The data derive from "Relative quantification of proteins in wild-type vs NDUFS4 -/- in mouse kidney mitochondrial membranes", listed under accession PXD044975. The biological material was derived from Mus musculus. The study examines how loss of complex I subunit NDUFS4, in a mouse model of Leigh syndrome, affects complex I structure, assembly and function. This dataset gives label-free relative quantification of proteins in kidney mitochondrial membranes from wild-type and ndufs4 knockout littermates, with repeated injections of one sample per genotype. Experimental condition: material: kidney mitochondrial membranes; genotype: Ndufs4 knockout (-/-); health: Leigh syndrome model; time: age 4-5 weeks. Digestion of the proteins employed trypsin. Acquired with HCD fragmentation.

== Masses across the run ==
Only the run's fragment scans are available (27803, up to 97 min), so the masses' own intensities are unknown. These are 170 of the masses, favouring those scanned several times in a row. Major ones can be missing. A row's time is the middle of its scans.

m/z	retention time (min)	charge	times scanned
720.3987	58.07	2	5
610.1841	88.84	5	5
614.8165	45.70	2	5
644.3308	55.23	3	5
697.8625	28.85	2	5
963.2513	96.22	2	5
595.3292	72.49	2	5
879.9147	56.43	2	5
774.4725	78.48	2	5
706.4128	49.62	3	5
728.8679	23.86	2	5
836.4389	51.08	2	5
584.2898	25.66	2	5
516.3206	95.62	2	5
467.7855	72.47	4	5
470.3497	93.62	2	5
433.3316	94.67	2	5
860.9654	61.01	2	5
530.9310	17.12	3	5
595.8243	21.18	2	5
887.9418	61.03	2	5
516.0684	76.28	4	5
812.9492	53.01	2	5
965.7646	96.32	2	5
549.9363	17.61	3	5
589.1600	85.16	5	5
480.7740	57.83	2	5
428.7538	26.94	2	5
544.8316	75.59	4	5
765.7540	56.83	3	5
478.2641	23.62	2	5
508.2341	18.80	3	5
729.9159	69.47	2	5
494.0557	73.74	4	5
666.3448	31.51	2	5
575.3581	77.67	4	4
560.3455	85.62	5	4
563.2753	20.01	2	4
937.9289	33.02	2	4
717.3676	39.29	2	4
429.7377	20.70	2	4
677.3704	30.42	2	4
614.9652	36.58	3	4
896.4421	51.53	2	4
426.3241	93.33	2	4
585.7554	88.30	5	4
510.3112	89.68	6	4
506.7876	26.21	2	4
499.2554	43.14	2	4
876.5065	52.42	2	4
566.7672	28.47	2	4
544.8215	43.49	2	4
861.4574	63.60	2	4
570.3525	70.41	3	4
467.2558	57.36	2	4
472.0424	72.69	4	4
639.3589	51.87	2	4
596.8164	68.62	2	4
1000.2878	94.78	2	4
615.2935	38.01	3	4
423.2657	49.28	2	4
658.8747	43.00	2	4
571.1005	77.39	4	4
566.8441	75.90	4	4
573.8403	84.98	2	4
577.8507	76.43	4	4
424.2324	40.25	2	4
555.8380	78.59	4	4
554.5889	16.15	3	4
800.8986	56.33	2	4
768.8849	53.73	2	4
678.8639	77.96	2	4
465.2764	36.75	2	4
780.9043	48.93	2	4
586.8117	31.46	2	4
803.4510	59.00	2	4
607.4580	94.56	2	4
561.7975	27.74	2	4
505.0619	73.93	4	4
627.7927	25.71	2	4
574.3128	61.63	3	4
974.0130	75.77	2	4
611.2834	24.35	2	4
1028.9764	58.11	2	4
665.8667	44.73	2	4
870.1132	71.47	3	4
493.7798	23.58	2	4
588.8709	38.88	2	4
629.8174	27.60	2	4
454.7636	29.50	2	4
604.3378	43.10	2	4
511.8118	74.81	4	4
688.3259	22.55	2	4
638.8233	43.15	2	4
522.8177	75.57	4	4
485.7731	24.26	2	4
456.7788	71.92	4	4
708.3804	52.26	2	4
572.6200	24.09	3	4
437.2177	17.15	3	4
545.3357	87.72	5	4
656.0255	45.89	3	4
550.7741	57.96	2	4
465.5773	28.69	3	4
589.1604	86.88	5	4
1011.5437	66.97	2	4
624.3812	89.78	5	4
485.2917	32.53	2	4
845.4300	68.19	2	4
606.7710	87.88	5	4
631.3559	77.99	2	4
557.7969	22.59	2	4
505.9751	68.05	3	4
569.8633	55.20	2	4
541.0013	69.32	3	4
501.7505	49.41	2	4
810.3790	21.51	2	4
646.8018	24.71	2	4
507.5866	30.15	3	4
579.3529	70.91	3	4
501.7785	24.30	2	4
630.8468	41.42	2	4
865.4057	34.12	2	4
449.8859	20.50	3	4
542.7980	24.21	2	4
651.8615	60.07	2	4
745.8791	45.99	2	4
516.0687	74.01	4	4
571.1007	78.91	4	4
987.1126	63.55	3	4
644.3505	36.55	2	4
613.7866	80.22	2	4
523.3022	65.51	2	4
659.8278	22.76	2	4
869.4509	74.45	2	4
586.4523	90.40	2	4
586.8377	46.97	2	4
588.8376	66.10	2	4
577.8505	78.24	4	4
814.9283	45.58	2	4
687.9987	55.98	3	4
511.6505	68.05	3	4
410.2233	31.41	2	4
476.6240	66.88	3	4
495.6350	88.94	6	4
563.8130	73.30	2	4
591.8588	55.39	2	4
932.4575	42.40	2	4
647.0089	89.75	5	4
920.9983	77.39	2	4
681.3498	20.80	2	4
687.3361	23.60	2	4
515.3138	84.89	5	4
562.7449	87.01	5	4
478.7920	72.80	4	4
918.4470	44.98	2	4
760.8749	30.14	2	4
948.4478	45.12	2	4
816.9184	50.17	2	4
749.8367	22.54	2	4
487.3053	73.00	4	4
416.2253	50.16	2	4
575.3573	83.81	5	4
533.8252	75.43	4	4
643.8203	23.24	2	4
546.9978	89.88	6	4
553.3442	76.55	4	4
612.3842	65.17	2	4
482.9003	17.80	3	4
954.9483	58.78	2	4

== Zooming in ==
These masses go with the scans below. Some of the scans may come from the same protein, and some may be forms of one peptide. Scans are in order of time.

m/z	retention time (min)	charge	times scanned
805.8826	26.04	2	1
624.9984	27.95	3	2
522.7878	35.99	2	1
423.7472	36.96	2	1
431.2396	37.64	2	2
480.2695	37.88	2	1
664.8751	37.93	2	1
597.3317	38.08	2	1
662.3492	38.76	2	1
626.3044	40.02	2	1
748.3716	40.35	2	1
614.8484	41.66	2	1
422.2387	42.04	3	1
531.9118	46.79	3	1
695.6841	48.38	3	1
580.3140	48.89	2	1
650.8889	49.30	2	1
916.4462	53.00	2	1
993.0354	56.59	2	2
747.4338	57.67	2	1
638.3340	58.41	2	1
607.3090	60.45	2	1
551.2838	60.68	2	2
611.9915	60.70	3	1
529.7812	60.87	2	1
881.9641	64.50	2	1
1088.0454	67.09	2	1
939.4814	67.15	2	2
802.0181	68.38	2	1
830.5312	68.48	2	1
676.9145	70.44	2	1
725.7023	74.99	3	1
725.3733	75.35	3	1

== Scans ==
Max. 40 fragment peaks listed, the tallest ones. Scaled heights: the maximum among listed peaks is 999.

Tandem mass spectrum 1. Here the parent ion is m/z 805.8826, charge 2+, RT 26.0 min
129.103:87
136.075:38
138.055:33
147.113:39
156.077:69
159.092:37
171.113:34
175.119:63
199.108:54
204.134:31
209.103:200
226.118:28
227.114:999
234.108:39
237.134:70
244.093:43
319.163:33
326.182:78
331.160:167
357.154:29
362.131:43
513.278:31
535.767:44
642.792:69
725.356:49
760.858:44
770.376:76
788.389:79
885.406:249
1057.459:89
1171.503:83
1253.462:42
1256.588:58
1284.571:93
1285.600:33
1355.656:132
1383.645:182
Top hit: none found

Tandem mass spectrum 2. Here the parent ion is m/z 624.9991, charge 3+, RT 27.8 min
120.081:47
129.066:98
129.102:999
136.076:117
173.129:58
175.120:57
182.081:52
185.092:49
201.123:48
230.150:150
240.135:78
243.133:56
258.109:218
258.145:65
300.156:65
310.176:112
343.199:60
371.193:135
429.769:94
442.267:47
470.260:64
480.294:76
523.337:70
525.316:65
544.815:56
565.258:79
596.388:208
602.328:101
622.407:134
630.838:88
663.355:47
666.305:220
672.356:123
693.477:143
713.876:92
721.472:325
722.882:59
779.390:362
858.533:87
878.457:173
Top hit: LQ(deam)ELQGRLSPVAEEFR
Confidence in the match: long shot
Could also be: LQELQ(deam)GRLSPVAEEFR [long shot]
The site of the modification is ambiguous.
Marked peaks (first sequence):
y1	175.120
y10++	602.328
y11++	630.838
b2	243.133
b8++	470.260
F immonium	120.081

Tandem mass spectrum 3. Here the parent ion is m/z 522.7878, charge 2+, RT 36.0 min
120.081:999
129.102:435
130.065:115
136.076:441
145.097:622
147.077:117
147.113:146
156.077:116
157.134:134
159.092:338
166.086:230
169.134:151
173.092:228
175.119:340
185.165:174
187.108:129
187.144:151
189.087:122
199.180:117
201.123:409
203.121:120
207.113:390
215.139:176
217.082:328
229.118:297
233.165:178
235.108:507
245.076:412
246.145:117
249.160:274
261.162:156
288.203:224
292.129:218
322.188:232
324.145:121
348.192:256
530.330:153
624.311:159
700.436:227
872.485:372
Top hit: TAGDGLIELR
Confidence in the match: near certain
Marked peaks:
y1	175.119
y2	288.203
y4	530.330
y6	700.436
y8	872.485
b2	173.092
a2	145.097

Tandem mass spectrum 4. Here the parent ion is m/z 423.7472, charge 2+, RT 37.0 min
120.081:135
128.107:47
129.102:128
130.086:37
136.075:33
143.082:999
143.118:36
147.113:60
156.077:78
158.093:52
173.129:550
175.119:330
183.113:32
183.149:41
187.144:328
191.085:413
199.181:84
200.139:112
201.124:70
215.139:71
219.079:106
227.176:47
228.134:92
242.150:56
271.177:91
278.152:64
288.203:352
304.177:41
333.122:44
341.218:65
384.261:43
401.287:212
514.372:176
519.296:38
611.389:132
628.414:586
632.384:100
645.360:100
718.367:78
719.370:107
Top hit: SMNLLLR
Confidence in the match: near certain
Marked peaks:
y1	175.119
y2	288.203
y3	401.287
y4	514.372
y5	628.414
b2	219.079
b3	333.122
y1-NH3	158.093
y2-NH3	271.177
y3-NH3	384.261
y5-NH3	611.389
a2	191.085
int LL-CO	199.181
int NL-CO	200.139
int LL	227.176
int NL	228.134
int NLL	341.218

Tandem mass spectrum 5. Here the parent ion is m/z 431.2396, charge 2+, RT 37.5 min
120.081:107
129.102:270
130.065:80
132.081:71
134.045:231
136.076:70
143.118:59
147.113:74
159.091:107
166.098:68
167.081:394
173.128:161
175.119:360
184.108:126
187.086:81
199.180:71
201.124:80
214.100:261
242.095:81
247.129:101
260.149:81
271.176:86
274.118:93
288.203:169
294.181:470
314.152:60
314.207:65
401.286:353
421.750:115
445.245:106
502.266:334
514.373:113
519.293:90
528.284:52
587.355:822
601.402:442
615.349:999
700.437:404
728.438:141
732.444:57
Top hit: EMLKLLD
Confidence in the match: very likely
Marked peaks:
y1	134.045
y2	247.129
y5	601.402
y6	732.444
b4	502.266
b5	615.349
b6	728.438
a5	587.355

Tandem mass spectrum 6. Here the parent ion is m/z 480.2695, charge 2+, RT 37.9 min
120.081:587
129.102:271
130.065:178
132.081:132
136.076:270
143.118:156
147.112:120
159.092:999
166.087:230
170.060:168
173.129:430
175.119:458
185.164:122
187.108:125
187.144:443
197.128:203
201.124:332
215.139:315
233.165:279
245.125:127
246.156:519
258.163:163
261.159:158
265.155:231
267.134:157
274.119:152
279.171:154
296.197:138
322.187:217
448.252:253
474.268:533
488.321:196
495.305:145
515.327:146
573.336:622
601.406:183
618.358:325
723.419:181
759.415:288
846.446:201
Top hit: LSWVVEAR
Confidence in the match: near certain
Marked peaks:
y1	175.119
y2	246.156
y4	474.268
y5	573.336
y6	759.415
y7	846.446
b2	201.124
a2	173.129
int SW	274.119
W immonium	159.092

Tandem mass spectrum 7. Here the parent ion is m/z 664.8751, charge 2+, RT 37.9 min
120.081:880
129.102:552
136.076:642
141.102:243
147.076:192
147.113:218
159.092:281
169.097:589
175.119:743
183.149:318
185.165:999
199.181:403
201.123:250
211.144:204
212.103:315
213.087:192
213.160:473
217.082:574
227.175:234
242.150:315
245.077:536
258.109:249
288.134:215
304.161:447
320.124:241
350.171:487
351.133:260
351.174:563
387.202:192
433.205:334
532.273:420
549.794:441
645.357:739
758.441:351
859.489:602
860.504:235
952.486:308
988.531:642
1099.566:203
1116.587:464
Top hit: VLQETILVEER
Confidence in the match: near certain
Marked peaks:
y1	175.119
y2	304.161
y3	433.205
y4	532.273
y5	645.357
y6	758.441
y7	859.489
y8	988.531
y9	1116.587
b2	213.160
y9-NH3	1099.566
y9-H2O++	549.794
a2	185.165
int IL-CO	199.181
int IL	227.175
int LQ	242.150
int QE	258.109

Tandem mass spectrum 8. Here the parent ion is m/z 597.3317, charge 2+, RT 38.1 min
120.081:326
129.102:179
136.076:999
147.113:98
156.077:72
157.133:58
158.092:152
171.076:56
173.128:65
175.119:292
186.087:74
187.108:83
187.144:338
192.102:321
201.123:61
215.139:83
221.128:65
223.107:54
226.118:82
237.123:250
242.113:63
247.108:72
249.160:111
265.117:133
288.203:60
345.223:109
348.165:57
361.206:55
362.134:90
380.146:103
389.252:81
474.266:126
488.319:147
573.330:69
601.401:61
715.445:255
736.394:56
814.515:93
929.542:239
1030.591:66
Top hit: YTDVNIVTIR
Confidence in the match: near certain
Marked peaks:
y1	175.119
y2	288.203
y3	389.252
y4	488.319
y5	601.401
y6	715.445
y7	814.515
y8	929.542
y9	1030.591
b2	265.117
b3	380.146
y1-NH3	158.092
b2-H2O	247.108
b3-H2O	362.134
a2	237.123
int VT-CO	173.128
int TI-CO	187.144
int VT	201.123
int TI	215.139
Y immonium	136.076

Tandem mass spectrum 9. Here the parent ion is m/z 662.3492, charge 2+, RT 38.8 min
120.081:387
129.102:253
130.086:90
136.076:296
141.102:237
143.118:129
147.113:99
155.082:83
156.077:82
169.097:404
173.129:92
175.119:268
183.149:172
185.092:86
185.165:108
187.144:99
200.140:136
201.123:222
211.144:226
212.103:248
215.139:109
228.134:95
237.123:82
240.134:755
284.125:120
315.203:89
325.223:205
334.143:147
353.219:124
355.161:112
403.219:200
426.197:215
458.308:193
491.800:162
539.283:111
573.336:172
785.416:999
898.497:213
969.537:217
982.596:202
Top hit: ADPAALPDDVALR
Confidence in the match: near certain
Marked peaks:
y1	175.119
y4	458.308
y5	573.336
y7	785.416
y8	898.497
y9	969.537
b3	284.125
b4	355.161
b5	426.197
b6	539.283
int PAA	240.134
int PAAL	353.219

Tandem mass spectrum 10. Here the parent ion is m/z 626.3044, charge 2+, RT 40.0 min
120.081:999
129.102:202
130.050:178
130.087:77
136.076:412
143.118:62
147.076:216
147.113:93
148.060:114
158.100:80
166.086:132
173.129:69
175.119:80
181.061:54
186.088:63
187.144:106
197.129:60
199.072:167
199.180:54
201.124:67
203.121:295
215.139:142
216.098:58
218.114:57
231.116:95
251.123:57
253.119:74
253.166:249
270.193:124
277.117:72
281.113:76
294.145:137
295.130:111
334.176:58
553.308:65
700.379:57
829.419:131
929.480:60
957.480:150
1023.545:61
Top hit: IRPGEFEQFE
Confidence in the match: near certain
Marked peaks:
y1	148.060
y2	295.130
b2	270.193
b5	553.308
b6	700.379
b7	829.419
b8	957.480
y1-H2O	130.050
y2-H2O	277.117
b2-NH3	253.166
a8	929.480
F immonium	120.081

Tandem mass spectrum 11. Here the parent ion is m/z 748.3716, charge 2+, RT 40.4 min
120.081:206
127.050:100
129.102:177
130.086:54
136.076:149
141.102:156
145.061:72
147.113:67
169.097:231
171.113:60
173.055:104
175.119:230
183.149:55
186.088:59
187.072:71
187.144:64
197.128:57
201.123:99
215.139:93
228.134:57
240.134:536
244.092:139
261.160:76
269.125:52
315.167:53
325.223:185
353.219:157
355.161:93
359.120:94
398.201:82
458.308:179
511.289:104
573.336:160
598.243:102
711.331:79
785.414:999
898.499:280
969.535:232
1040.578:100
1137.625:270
Compared with scan 9, the neutral mass is about 172.04 Da heavier. Shared peaks include that scan's y1, y4, y5, y7, y8 and y9. Shifted by that mass: scan 9's b5 to 598.243 (b7 here), b6 to 711.331 (b8 here).
Top hit: GDADPAALPDDVALR
Confidence in the match: near certain
Marked peaks:
y1	175.119
y4	458.308
y5	573.336
y7	785.414
y8	898.499
y9	969.535
y10	1040.578
y11	1137.625
b2	173.055
b3	244.092
b4	359.120
b7	598.243
b8	711.331
a2	145.061
int PA-CO	141.102
int PA	169.097
int VA	171.113
int DA	187.072
int PAA	240.134
int PAAL	353.219
int ADPA	355.161

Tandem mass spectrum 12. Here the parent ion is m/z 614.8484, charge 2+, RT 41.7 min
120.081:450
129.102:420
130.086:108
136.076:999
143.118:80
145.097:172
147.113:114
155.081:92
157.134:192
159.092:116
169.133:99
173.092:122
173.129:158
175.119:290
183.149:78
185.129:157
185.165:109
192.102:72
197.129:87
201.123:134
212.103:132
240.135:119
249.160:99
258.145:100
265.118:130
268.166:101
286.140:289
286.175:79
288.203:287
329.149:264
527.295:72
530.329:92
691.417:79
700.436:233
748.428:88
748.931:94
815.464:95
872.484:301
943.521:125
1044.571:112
Relative to scan 3, this peptide measures about 184.12 Da heavier. Shared peaks include scan 3's y1, y2, y4, y6 and y8.
Top hit: LATAGDGLIELR
Confidence in the match: near certain
Marked peaks:
y1	175.119
y2	288.203
y4	530.329
y6	700.436
y7	815.464
y8	872.484
y9	943.521
y10	1044.571
b2	185.129
b3	286.175
b3-H2O	268.166
a2	157.134
int DGL	286.140

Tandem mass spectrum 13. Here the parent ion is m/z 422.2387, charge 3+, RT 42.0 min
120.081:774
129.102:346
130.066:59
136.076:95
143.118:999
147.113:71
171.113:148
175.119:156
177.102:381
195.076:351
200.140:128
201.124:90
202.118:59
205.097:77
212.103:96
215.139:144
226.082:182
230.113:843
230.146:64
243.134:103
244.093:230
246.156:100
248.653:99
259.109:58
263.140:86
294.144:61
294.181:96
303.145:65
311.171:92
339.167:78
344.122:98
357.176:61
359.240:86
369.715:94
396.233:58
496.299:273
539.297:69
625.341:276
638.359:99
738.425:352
Top hit: AVENILEHLAR
Confidence in the match: near certain
Marked peaks:
y1	175.119
y2	246.156
y3	359.240
y4	496.299
y4++	248.653
y5	625.341
y6	738.425
y6++	369.715
b2	171.113
a2	143.118
int ENI-H2O	339.167
int ENI	357.176

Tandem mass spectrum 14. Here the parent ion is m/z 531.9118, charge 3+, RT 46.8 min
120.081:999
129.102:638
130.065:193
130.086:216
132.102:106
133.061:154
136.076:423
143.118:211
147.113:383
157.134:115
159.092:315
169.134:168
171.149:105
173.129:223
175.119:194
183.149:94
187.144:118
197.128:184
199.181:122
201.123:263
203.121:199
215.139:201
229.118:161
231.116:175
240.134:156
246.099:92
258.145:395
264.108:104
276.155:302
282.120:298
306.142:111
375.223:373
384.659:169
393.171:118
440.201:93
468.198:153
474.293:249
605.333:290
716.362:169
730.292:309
Top hit: GSHWFDMQMVVEK
Confidence in the match: near certain
Marked peaks:
y1	147.113
y2	276.155
y3	375.223
y4	474.293
y5	605.333
b3	282.120
b4	468.198
b6	730.292
y1-H2O	129.102
y1-NH3	130.086
y2-H2O	258.145
y6-NH3	716.362
b3-H2O	264.108
a4	440.201
int VE-CO	201.123
int MV-CO	203.121
int VE	229.118
int MV	231.116
F immonium	120.081
W immonium	159.092

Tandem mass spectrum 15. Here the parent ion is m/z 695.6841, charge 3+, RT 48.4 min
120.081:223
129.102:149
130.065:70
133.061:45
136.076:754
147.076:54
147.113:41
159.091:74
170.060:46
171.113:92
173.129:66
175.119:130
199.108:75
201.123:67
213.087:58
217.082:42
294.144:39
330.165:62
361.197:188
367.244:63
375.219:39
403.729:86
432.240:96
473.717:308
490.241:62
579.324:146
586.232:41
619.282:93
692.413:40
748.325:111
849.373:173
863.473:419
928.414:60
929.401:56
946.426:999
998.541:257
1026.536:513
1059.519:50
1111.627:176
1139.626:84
Top hit: RPIPDIGGGYIPTEEEWR
Confidence in the match: near certain
Marked peaks:
y1	175.119
y2	361.197
y3	490.241
y4	619.282
y5	748.325
y6	849.373
y7	946.426
y7++	473.717
y8	1059.519
b3	367.244
b5	579.324
b6	692.413
b7++	375.219
b8++	403.729
b9	863.473
b9++	432.240
b10	1026.536
b11	1139.626
y7-H2O	928.414
y7-NH3	929.401
a10	998.541
a11	1111.627
int IG	171.113
int PT	199.108
int PD	213.087
int PTEEE	586.232
Y immonium	136.076
W immonium	159.091

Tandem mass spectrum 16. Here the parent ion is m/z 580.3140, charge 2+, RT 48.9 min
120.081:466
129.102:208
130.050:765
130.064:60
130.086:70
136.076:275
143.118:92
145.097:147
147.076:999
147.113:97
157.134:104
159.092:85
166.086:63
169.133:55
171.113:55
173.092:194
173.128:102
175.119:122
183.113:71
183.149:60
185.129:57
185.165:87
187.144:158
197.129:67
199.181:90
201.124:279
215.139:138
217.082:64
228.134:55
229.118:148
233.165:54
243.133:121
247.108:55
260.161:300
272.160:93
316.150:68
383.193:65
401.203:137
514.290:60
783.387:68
Top hit: TAVEIASEVLQ
Confidence in the match: near certain
Marked peaks:
y1	147.076
y2	260.161
b2	173.092
b3	272.160
b4	401.203
b5	514.290
y1-NH3	130.050
y2-NH3	243.133
b4-H2O	383.193
b8-H2O	783.387
a2	145.097
int AV-CO	143.118
int IA-CO	157.134
int AV	171.113
int IA	185.129
int VE-CO	201.124
int SE	217.082
int VE	229.118
int SEV	316.150

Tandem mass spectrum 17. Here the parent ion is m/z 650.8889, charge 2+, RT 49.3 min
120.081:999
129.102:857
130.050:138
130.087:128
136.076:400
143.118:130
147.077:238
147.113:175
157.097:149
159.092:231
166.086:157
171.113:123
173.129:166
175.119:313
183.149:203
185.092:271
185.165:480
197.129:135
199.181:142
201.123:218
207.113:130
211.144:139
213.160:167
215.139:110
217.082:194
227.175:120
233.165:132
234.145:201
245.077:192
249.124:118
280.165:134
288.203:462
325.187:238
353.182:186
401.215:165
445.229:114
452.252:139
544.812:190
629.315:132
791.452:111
Top hit: VLPSITTEILKS
Confidence in the match: toss-up
Marked peaks:
y2	234.145
y7	791.452
y10++	544.812
b2	213.160
a2	185.165

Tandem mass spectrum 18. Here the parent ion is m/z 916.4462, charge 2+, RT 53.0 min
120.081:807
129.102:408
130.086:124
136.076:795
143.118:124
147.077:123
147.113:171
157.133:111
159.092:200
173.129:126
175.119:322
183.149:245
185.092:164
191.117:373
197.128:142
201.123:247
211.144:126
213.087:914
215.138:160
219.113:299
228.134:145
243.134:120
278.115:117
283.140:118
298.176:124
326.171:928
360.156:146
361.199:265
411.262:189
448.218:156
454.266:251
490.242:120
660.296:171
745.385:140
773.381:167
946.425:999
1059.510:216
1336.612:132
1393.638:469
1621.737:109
Relative to scan 15, the neutral mass is about 253.15 Da lighter. Shared peaks include that scan's y1, y2, y3, y7 and y8. Shifted by that mass: that scan's b5 to 326.171 (b3 here), b10 to 773.381 (b8 here).
Top hit: IPDIGGGYIPTEEEWR
Confidence in the match: near certain
Marked peaks:
y1	175.119
y2	361.199
y3	490.242
y7	946.425
y8	1059.510
y11	1336.612
y12	1393.638
y14	1621.737
b2	211.144
b3	326.171
b8	773.381
y11-NH3++	660.296
a2	183.149
a3	298.176
a8	745.385
int PD-CO	185.092
int PD	213.087
int IGG	228.134
int GGY	278.115
Y immonium	136.076
W immonium	159.092

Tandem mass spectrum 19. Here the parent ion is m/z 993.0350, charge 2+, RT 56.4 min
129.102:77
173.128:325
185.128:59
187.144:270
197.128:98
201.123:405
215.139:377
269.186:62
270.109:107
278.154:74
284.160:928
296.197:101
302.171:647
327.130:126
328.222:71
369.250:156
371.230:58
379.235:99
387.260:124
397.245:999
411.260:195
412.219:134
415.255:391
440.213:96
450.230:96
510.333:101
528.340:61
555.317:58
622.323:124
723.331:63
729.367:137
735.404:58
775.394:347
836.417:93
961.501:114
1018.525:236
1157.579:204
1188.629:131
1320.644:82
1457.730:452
Top hit: TVTLIPGDGIGPEISASVMK
Confidence in the match: near certain
Marked peaks:
y2	278.154
y6	622.323
y7	735.404
y9	961.501
y10	1018.525
y12	1188.629
y15	1457.730
y15++	729.367
b2	201.123
b3	302.171
b4	415.255
b5	528.340
y1-H2O	129.102
b3-H2O	284.160
b4-H2O	397.245
b5-H2O	510.333
a2	173.128
a4	387.260
int TL-CO	187.144
int TL-H2O	197.128
int TL	215.139
int PGD	270.109
int PGDG	327.130
int TLI	328.222
int PGDGI	440.213

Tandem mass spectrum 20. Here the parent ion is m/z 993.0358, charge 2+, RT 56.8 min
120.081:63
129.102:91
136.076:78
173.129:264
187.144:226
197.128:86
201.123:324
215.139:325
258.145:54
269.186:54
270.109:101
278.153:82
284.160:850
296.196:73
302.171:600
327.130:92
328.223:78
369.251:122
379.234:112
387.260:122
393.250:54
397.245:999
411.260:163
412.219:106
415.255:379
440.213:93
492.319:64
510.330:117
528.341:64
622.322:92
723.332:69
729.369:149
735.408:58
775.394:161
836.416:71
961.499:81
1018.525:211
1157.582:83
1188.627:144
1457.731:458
Same precursor as scan 19 and at about the same time. The peaks in common include scan 19's y2, y6, y7, y9, y10, y12, y15 and y15++.
Top hit: TVTLIPGDGIGPEISASVMK
Confidence in the match: near certain
Marked peaks:
y2	278.153
y6	622.322
y7	735.408
y9	961.499
y10	1018.525
y12	1188.627
y15	1457.731
y15++	729.369
b2	201.123
b3	302.171
b4	415.255
b5	528.341
y1-H2O	129.102
b3-H2O	284.160
b4-H2O	397.245
b5-H2O	510.330
a2	173.129
a4	387.260
int TL-CO	187.144
int TL-H2O	197.128
int TL	215.139
int ASV	258.145
int PGD	270.109
int PGDG	327.130
int TLI	328.223
int PGDGI	440.213

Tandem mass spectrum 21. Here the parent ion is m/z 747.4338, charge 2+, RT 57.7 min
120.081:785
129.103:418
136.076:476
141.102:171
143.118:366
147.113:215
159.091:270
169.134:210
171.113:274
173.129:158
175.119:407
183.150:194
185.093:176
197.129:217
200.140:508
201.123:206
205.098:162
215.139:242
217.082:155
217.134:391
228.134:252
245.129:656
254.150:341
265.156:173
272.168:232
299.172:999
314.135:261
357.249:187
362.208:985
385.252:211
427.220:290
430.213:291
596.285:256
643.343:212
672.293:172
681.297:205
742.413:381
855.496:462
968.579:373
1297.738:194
Top hit: VPSELLLVEEIPR
Confidence in the match: near certain
Marked peaks:
y1	175.119
y3	385.252
y5	643.343
y6	742.413
y7	855.496
y8	968.579
y11	1297.738
b2	197.129
a2	169.134
int PSE	314.135
int PSEL	427.220

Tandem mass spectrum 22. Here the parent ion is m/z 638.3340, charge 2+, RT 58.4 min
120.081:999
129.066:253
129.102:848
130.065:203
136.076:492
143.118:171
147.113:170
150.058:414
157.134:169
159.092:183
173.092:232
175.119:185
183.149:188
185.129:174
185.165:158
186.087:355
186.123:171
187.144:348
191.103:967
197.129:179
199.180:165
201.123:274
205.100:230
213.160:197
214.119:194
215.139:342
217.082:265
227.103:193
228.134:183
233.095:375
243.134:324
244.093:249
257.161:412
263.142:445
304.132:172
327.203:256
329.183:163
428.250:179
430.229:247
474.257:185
Top hit: no reliable match

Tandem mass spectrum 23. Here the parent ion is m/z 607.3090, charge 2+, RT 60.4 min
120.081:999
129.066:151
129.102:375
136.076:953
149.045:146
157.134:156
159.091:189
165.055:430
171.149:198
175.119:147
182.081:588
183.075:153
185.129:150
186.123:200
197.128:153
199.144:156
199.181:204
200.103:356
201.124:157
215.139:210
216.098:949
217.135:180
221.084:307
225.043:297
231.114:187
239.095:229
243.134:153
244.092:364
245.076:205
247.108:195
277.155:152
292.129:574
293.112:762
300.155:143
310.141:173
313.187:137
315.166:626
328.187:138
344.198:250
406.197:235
Top hit: TNVLYELAQY
Confidence in the match: toss-up
Marked peaks:
y1	182.081
y2	310.141
b2	216.098
b3	315.166
y2-H2O	292.129
y2-NH3	293.112
int LAQ	313.187
int LYE	406.197
Y immonium	136.076

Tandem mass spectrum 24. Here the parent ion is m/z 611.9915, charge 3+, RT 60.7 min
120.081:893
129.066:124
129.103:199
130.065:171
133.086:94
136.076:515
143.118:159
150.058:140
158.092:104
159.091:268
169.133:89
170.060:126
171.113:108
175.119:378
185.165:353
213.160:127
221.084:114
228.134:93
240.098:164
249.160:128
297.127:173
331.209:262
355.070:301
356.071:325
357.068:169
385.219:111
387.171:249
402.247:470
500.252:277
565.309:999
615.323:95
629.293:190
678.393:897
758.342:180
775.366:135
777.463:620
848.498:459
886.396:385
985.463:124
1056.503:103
Top hit: none found

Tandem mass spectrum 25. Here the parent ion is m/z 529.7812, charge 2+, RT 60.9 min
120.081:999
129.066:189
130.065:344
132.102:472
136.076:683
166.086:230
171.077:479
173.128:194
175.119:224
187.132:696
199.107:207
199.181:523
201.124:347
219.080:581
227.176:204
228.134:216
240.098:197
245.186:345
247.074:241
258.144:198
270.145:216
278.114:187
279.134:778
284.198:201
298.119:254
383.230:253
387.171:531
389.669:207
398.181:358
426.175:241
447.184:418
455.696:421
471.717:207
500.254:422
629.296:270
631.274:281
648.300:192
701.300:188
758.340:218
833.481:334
Top hit: DMANPTALLL
Confidence in the match: likely
Marked peaks:
y1	132.102
y2	245.186
b2	247.074
b7	701.300
y2-H2O	227.176
a2	219.080

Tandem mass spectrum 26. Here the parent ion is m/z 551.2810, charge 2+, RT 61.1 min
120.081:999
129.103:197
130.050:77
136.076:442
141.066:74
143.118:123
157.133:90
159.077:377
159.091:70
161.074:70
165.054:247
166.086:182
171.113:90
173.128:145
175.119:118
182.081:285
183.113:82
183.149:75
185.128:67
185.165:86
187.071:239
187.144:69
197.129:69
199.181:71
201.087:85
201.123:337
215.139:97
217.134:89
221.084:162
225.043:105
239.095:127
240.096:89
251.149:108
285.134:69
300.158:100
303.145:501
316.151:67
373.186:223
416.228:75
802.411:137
Top hit: DALSDLALHF
Confidence in the match: near certain
Marked peaks:
y1	166.086
y2	303.145
y3	416.228
y7	802.411
b2	187.071
b3	300.158
y2-H2O	285.134
a2	159.077
int LSD	316.151
F immonium	120.081

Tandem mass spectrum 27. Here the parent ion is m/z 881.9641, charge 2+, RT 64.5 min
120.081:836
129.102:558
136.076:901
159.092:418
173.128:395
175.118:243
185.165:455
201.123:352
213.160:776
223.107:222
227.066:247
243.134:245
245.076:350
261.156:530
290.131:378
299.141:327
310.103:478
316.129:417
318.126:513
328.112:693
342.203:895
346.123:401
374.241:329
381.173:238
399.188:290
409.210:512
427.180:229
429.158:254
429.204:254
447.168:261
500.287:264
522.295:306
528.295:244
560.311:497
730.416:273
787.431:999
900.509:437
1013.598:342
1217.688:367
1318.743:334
Top hit: EDTVTGFLLGGIGELNK
Confidence in the match: near certain
Marked peaks:
y2	261.156
y3	374.241
y5	560.311
y7	730.416
y8	787.431
y9	900.509
y10	1013.598
y12	1217.688
y13	1318.743
b2	245.076
b3	346.123
y1-H2O	129.102
b2-H2O	227.066
b3-H2O	328.112
b4-H2O	427.180
a3	318.126
int TV-CO	173.128
int TV	201.123
int EL	243.134
F immonium	120.081

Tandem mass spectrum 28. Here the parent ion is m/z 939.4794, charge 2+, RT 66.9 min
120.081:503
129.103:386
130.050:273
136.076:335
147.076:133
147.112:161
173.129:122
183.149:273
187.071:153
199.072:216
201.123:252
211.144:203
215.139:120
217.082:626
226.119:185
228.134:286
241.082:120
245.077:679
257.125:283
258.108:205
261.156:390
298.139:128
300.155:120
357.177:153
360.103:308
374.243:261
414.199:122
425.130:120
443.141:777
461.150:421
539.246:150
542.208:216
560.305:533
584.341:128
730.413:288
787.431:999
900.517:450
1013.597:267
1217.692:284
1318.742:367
Against scan 27, this peptide measures about 115.03 Da heavier. Shared peaks include scan 27's y3, y5, y7, y8, y9, y10, y12 and y13. Shifted by that mass: scan 27's b2 to 360.103 (b3 here), b3 to 461.150 (b4 here).
Top hit: DEDTVTGFLLGGIGELNK
Confidence in the match: near certain
Marked peaks:
y1	147.112
y2	261.156
y3	374.243
y5	560.305
y7	730.413
y8	787.431
y9	900.517
y10	1013.597
y12	1217.692
y13	1318.742
b2	245.077
b3	360.103
b4	461.150
y1-H2O	129.103
b4-H2O	443.141
b5-H2O	542.208
a2	217.082
int TV-CO	173.129
int GE	187.071
int TV	201.123
int LN	228.134
int IGE	300.155
int ELN	357.177
int GELN	414.199
F immonium	120.081

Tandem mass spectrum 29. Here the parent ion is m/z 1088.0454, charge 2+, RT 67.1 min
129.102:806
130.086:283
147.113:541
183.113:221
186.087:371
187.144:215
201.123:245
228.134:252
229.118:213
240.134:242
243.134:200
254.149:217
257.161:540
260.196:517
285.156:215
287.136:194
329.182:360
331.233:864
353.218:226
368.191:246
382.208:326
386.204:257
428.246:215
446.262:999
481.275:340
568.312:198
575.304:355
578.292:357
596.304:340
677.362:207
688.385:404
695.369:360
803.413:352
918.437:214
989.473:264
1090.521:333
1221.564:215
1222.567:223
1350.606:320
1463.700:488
Top hit: GAGVTLNVLEMTADDLEN(deam)ALK
Confidence in the match: near certain
Marked peaks:
y1	147.113
y2	260.196
y3	331.233
y4	446.262
y5	575.304
y6	688.385
y7	803.413
y8	918.437
y9	989.473
y10	1090.521
y11	1221.564
y12	1350.606
y13	1463.700
b3	186.087
b4	285.156
b5	386.204
y1-H2O	129.102
y1-NH3	130.086
b5-H2O	368.191
b6-H2O	481.275
b7-NH3	596.304
b8-NH3	695.369
a4	257.161
int VT-H2O	183.113
int VT	201.123
int LN	228.134
int DL	229.118
int LE	243.134
int TLN	329.182
y11 iso1	1222.567

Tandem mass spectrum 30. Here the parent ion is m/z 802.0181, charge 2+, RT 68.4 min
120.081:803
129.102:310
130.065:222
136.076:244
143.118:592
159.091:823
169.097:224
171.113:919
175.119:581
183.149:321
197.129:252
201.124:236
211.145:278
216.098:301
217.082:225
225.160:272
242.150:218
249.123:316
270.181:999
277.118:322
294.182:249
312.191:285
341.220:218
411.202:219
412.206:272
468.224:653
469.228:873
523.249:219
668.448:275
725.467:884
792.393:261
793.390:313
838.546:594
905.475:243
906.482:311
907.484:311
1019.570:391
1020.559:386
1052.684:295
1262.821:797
Top hit: AVVAPLTILGGPLLLR
Confidence in the match: near certain
Marked peaks:
y1	175.119
y6	668.448
y7	725.467
y8	838.546
y10	1052.684
y12	1262.821
b2	171.113
b3	270.181
b4	341.220
a2	143.118
int PLT-H2O	294.182
int PLT	312.191

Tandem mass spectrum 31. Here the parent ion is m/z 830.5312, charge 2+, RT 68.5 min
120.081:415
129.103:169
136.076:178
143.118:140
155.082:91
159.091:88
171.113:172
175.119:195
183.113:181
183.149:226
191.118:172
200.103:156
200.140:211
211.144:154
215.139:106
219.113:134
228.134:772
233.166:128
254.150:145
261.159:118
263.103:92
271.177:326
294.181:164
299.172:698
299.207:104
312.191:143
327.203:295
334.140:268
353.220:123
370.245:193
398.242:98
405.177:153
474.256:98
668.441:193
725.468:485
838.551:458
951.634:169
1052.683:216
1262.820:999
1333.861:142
Compared with scan 30, this peptide measures about 57.03 Da heavier. Shared peaks include that scan's y1, y6, y7, y8, y10 and y12. Moved by the same mass: scan 30's b2 to 228.134 (b3 here), b3 to 327.203 (b4 here), b4 to 398.242 (b5 here).
Top hit: GAVVAPLTILGGPLLLR
Confidence in the match: near certain
Marked peaks:
y1	175.119
y6	668.441
y7	725.468
y8	838.551
y9	951.634
y10	1052.683
y12	1262.820
y13	1333.861
b3	228.134
b4	327.203
b5	398.242
y2-NH3	271.177
a3	200.140
a4	299.207
a5	370.245
int AV-CO	143.118
int GP	155.082
int AV	171.113
int PL-CO	183.149
int PL	211.144
int LT	215.139
int PLT-H2O	294.181
int PLT	312.191

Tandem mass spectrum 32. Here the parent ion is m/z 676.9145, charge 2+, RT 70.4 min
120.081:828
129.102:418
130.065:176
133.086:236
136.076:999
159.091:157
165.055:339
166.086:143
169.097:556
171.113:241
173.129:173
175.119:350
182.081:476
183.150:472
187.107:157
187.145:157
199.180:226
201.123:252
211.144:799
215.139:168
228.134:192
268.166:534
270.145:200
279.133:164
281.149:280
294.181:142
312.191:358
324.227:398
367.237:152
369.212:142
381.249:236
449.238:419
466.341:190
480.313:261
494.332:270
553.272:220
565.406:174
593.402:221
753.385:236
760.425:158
Top hit: LGVPLLPLTPAVY
Confidence in the match: near certain
Marked peaks:
y1	182.081
y2	281.149
y4	449.238
y7	760.425
b2	171.113
b4	367.237
b5	480.313
b6	593.402
a6	565.406
int PAV	268.166
int TPA	270.145
int PLT-H2O	294.181
int PLT	312.191
int PLL	324.227
int TPAV	369.212
Y immonium	136.076

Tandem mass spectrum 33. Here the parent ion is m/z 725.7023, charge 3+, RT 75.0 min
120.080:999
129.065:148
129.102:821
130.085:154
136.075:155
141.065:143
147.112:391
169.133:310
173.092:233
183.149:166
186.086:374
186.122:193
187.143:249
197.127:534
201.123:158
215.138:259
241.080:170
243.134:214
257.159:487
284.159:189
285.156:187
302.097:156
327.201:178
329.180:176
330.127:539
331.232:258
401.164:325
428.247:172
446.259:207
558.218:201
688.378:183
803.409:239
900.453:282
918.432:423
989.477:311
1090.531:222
Same neutral mass as scan 29, in a different charge state, but 8 min later. The peaks in common include scan 29's y1, y3, y4, y6, y7, y8, y9 and y10.
Top hit: GAGVTLNVLEMTADDLEN(deam)ALK
Confidence in the match: near certain
Marked peaks:
y1	147.112
y3	331.232
y4	446.259
y6	688.378
y7	803.409
y8	918.432
y9	989.477
y10	1090.531
b2	129.065
b3	186.086
b4	285.156
y1-H2O	129.102
y1-NH3	130.085
y4-H2O	428.247
a4	257.159
int ADD	302.097
int LNV	327.201
int TLN	329.180

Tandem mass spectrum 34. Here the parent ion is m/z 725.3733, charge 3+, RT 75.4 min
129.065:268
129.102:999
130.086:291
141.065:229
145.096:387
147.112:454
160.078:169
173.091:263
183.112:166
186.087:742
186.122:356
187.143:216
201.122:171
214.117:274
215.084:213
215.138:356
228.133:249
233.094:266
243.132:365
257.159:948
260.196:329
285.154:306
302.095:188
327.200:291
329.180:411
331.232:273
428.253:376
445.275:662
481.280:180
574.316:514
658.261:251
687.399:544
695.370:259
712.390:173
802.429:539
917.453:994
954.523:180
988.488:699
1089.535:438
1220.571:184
Relative to scan 29, the neutral mass is about 0.98 Da lighter. Shared peaks include scan 29's b3, b4, y1, y2 and y3. Moved by the same mass: that scan's y4 to 445.275, y5 to 574.316, y6 to 687.399, y7 to 802.429, y8 to 917.453.
Top hit: GAGVTLNVLEMTADDLENALK
Confidence in the match: near certain
Marked peaks:
y1	147.112
y2	260.196
y3	331.232
y4	445.275
y5	574.316
y6	687.399
y7	802.429
y8	917.453
y9	988.488
y10	1089.535
y11	1220.571
b2	129.065
b3	186.087
b4	285.154
b8	712.390
b10	954.523
y1-H2O	129.102
y1-NH3	130.086
b8-NH3	695.370
a4	257.159
int TA-CO	145.096
int TA	173.091
int VT-H2O	183.112
int NV-CO	186.122
int TL-CO	187.143
int VT	201.122
int NV	214.117
int MT-H2O	215.084
int TL	215.138
int LN	228.133
int MT	233.094
int LE	243.132
int ADD	302.095
int LNV	327.200
int TLN	329.180

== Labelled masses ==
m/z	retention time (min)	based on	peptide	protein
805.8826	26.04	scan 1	unassigned	-
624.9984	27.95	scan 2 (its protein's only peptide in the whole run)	LQ(deam)ELQGRLSPVAEEFR (only a guess)	Apoa1, if the peptide is right (rests on one peptide)
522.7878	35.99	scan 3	TAGDGLIELR	Phb1
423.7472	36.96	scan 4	SMNLLLR	Idh3a
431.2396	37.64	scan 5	EMLKLLD	Rps17 (or a close relative)
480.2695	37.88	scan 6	LSWVVEAR	Por
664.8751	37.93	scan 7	VLQETILVEER	Epb41l3
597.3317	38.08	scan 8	YTDVNIVTIR	Idh3a
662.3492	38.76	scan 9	ADPAALPDDVALR	Nudt19
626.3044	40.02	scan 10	IRPGEFEQFE	Epb41l3
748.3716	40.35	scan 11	GDADPAALPDDVALR	Nudt19
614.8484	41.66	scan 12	LATAGDGLIELR	Phb1
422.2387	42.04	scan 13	AVENILEHLAR	Mrps6
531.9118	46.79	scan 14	GSHWFDMQMVVEK	a variant or close relative of Ugt1a7
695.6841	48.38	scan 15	RPIPDIGGGYIPTEEEWR	Ociad1
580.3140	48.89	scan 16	TAVEIASEVLQ	a variant or close relative of Ugt1a7
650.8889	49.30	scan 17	VLPSITTEILKS (uncertain)	Phb1, if the peptide is right
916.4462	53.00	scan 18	IPDIGGGYIPTEEEWR	Ociad1
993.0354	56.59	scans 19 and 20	TVTLIPGDGIGPEISASVMK	Idh3a
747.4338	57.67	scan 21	VPSELLLVEEIPR	Acsf3
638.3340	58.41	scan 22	unassigned	-
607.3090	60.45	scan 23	TNVLYELAQY (uncertain)	Por, if the peptide is right
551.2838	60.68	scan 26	DALSDLALHF	Cct4
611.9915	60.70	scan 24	unassigned	-
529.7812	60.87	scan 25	DMANPTALLL (uncertain)	Idh3a, if the peptide is right
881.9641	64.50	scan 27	EDTVTGFLLGGIGELNK	Atp6v1f
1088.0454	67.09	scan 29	GAGVTLNVLEMTADDLEN(deam)ALK	Ugt1a7 (or a close relative)
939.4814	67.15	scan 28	DEDTVTGFLLGGIGELNK	Atp6v1f
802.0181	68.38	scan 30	AVVAPLTILGGPLLLR	Ghitm
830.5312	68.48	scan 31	GAVVAPLTILGGPLLLR	Ghitm
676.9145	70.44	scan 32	LGVPLLPLTPAVY	Acsf3
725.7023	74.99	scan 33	GAGVTLNVLEMTADDLEN(deam)ALK	Ugt1a7 (or a close relative)
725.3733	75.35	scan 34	GAGVTLNVLEMTADDLENALK	Ugt1a7 (or a close relative)

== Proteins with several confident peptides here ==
- Scans 3 and 12: 2 peptides of Prohibitin 1 (Phb1, P67778). These scans cover residues 228-239 of its 272 residues. Scan 17 may belong here too.
- Scans 4, 8, 19 and 20: 3 peptides of Isocitrate dehydrogenase [NAD] subunit alpha, mitochondrial (Idh3a, Q9D6R2). These scans cover residues 33-52, 109-115 and 137-146 of its 366 residues. Scan 25 may belong here too.
- Scans 7 and 10: 2 peptides of Band 4.1-like protein 3 (Epb41l3, Q9WV92). These scans cover residues 359-368 and 690-700 of its 929 residues.
- Scans 9 and 11: 2 peptides of Acyl-coenzyme A diphosphatase NUDT19 (Nudt19, P11930). These scans cover residues 92-106 of its 357 residues.
- Scans 14, 16, 29, 33 and 34: 3 peptides of UDP-glucuronosyltransferase 1A7 (Ugt1a7, Q6ZQM8) or of its close relatives.
- Scans 15 and 18: 2 peptides of OCIA domain-containing protein 1 (Ociad1, Q9CRD0). These scans cover residues 16-33 of its 247 residues.
- Scans 21 and 32: 2 peptides of Malonate--CoA ligase ACSF3, mitochondrial (Acsf3, Q3URE1). These scans cover residues 163-175 and 544-556 of its 583 residues.
- Scans 27 and 28: 2 peptides of V-type proton ATPase subunit F (Atp6v1f, Q9D1K2). These scans cover residues 13-30 of its 119 residues.
- Scans 30 and 31: 2 peptides of Growth hormone-inducible transmembrane protein (Ghitm, Q91VC9). These scans cover residues 202-218 of its 346 residues.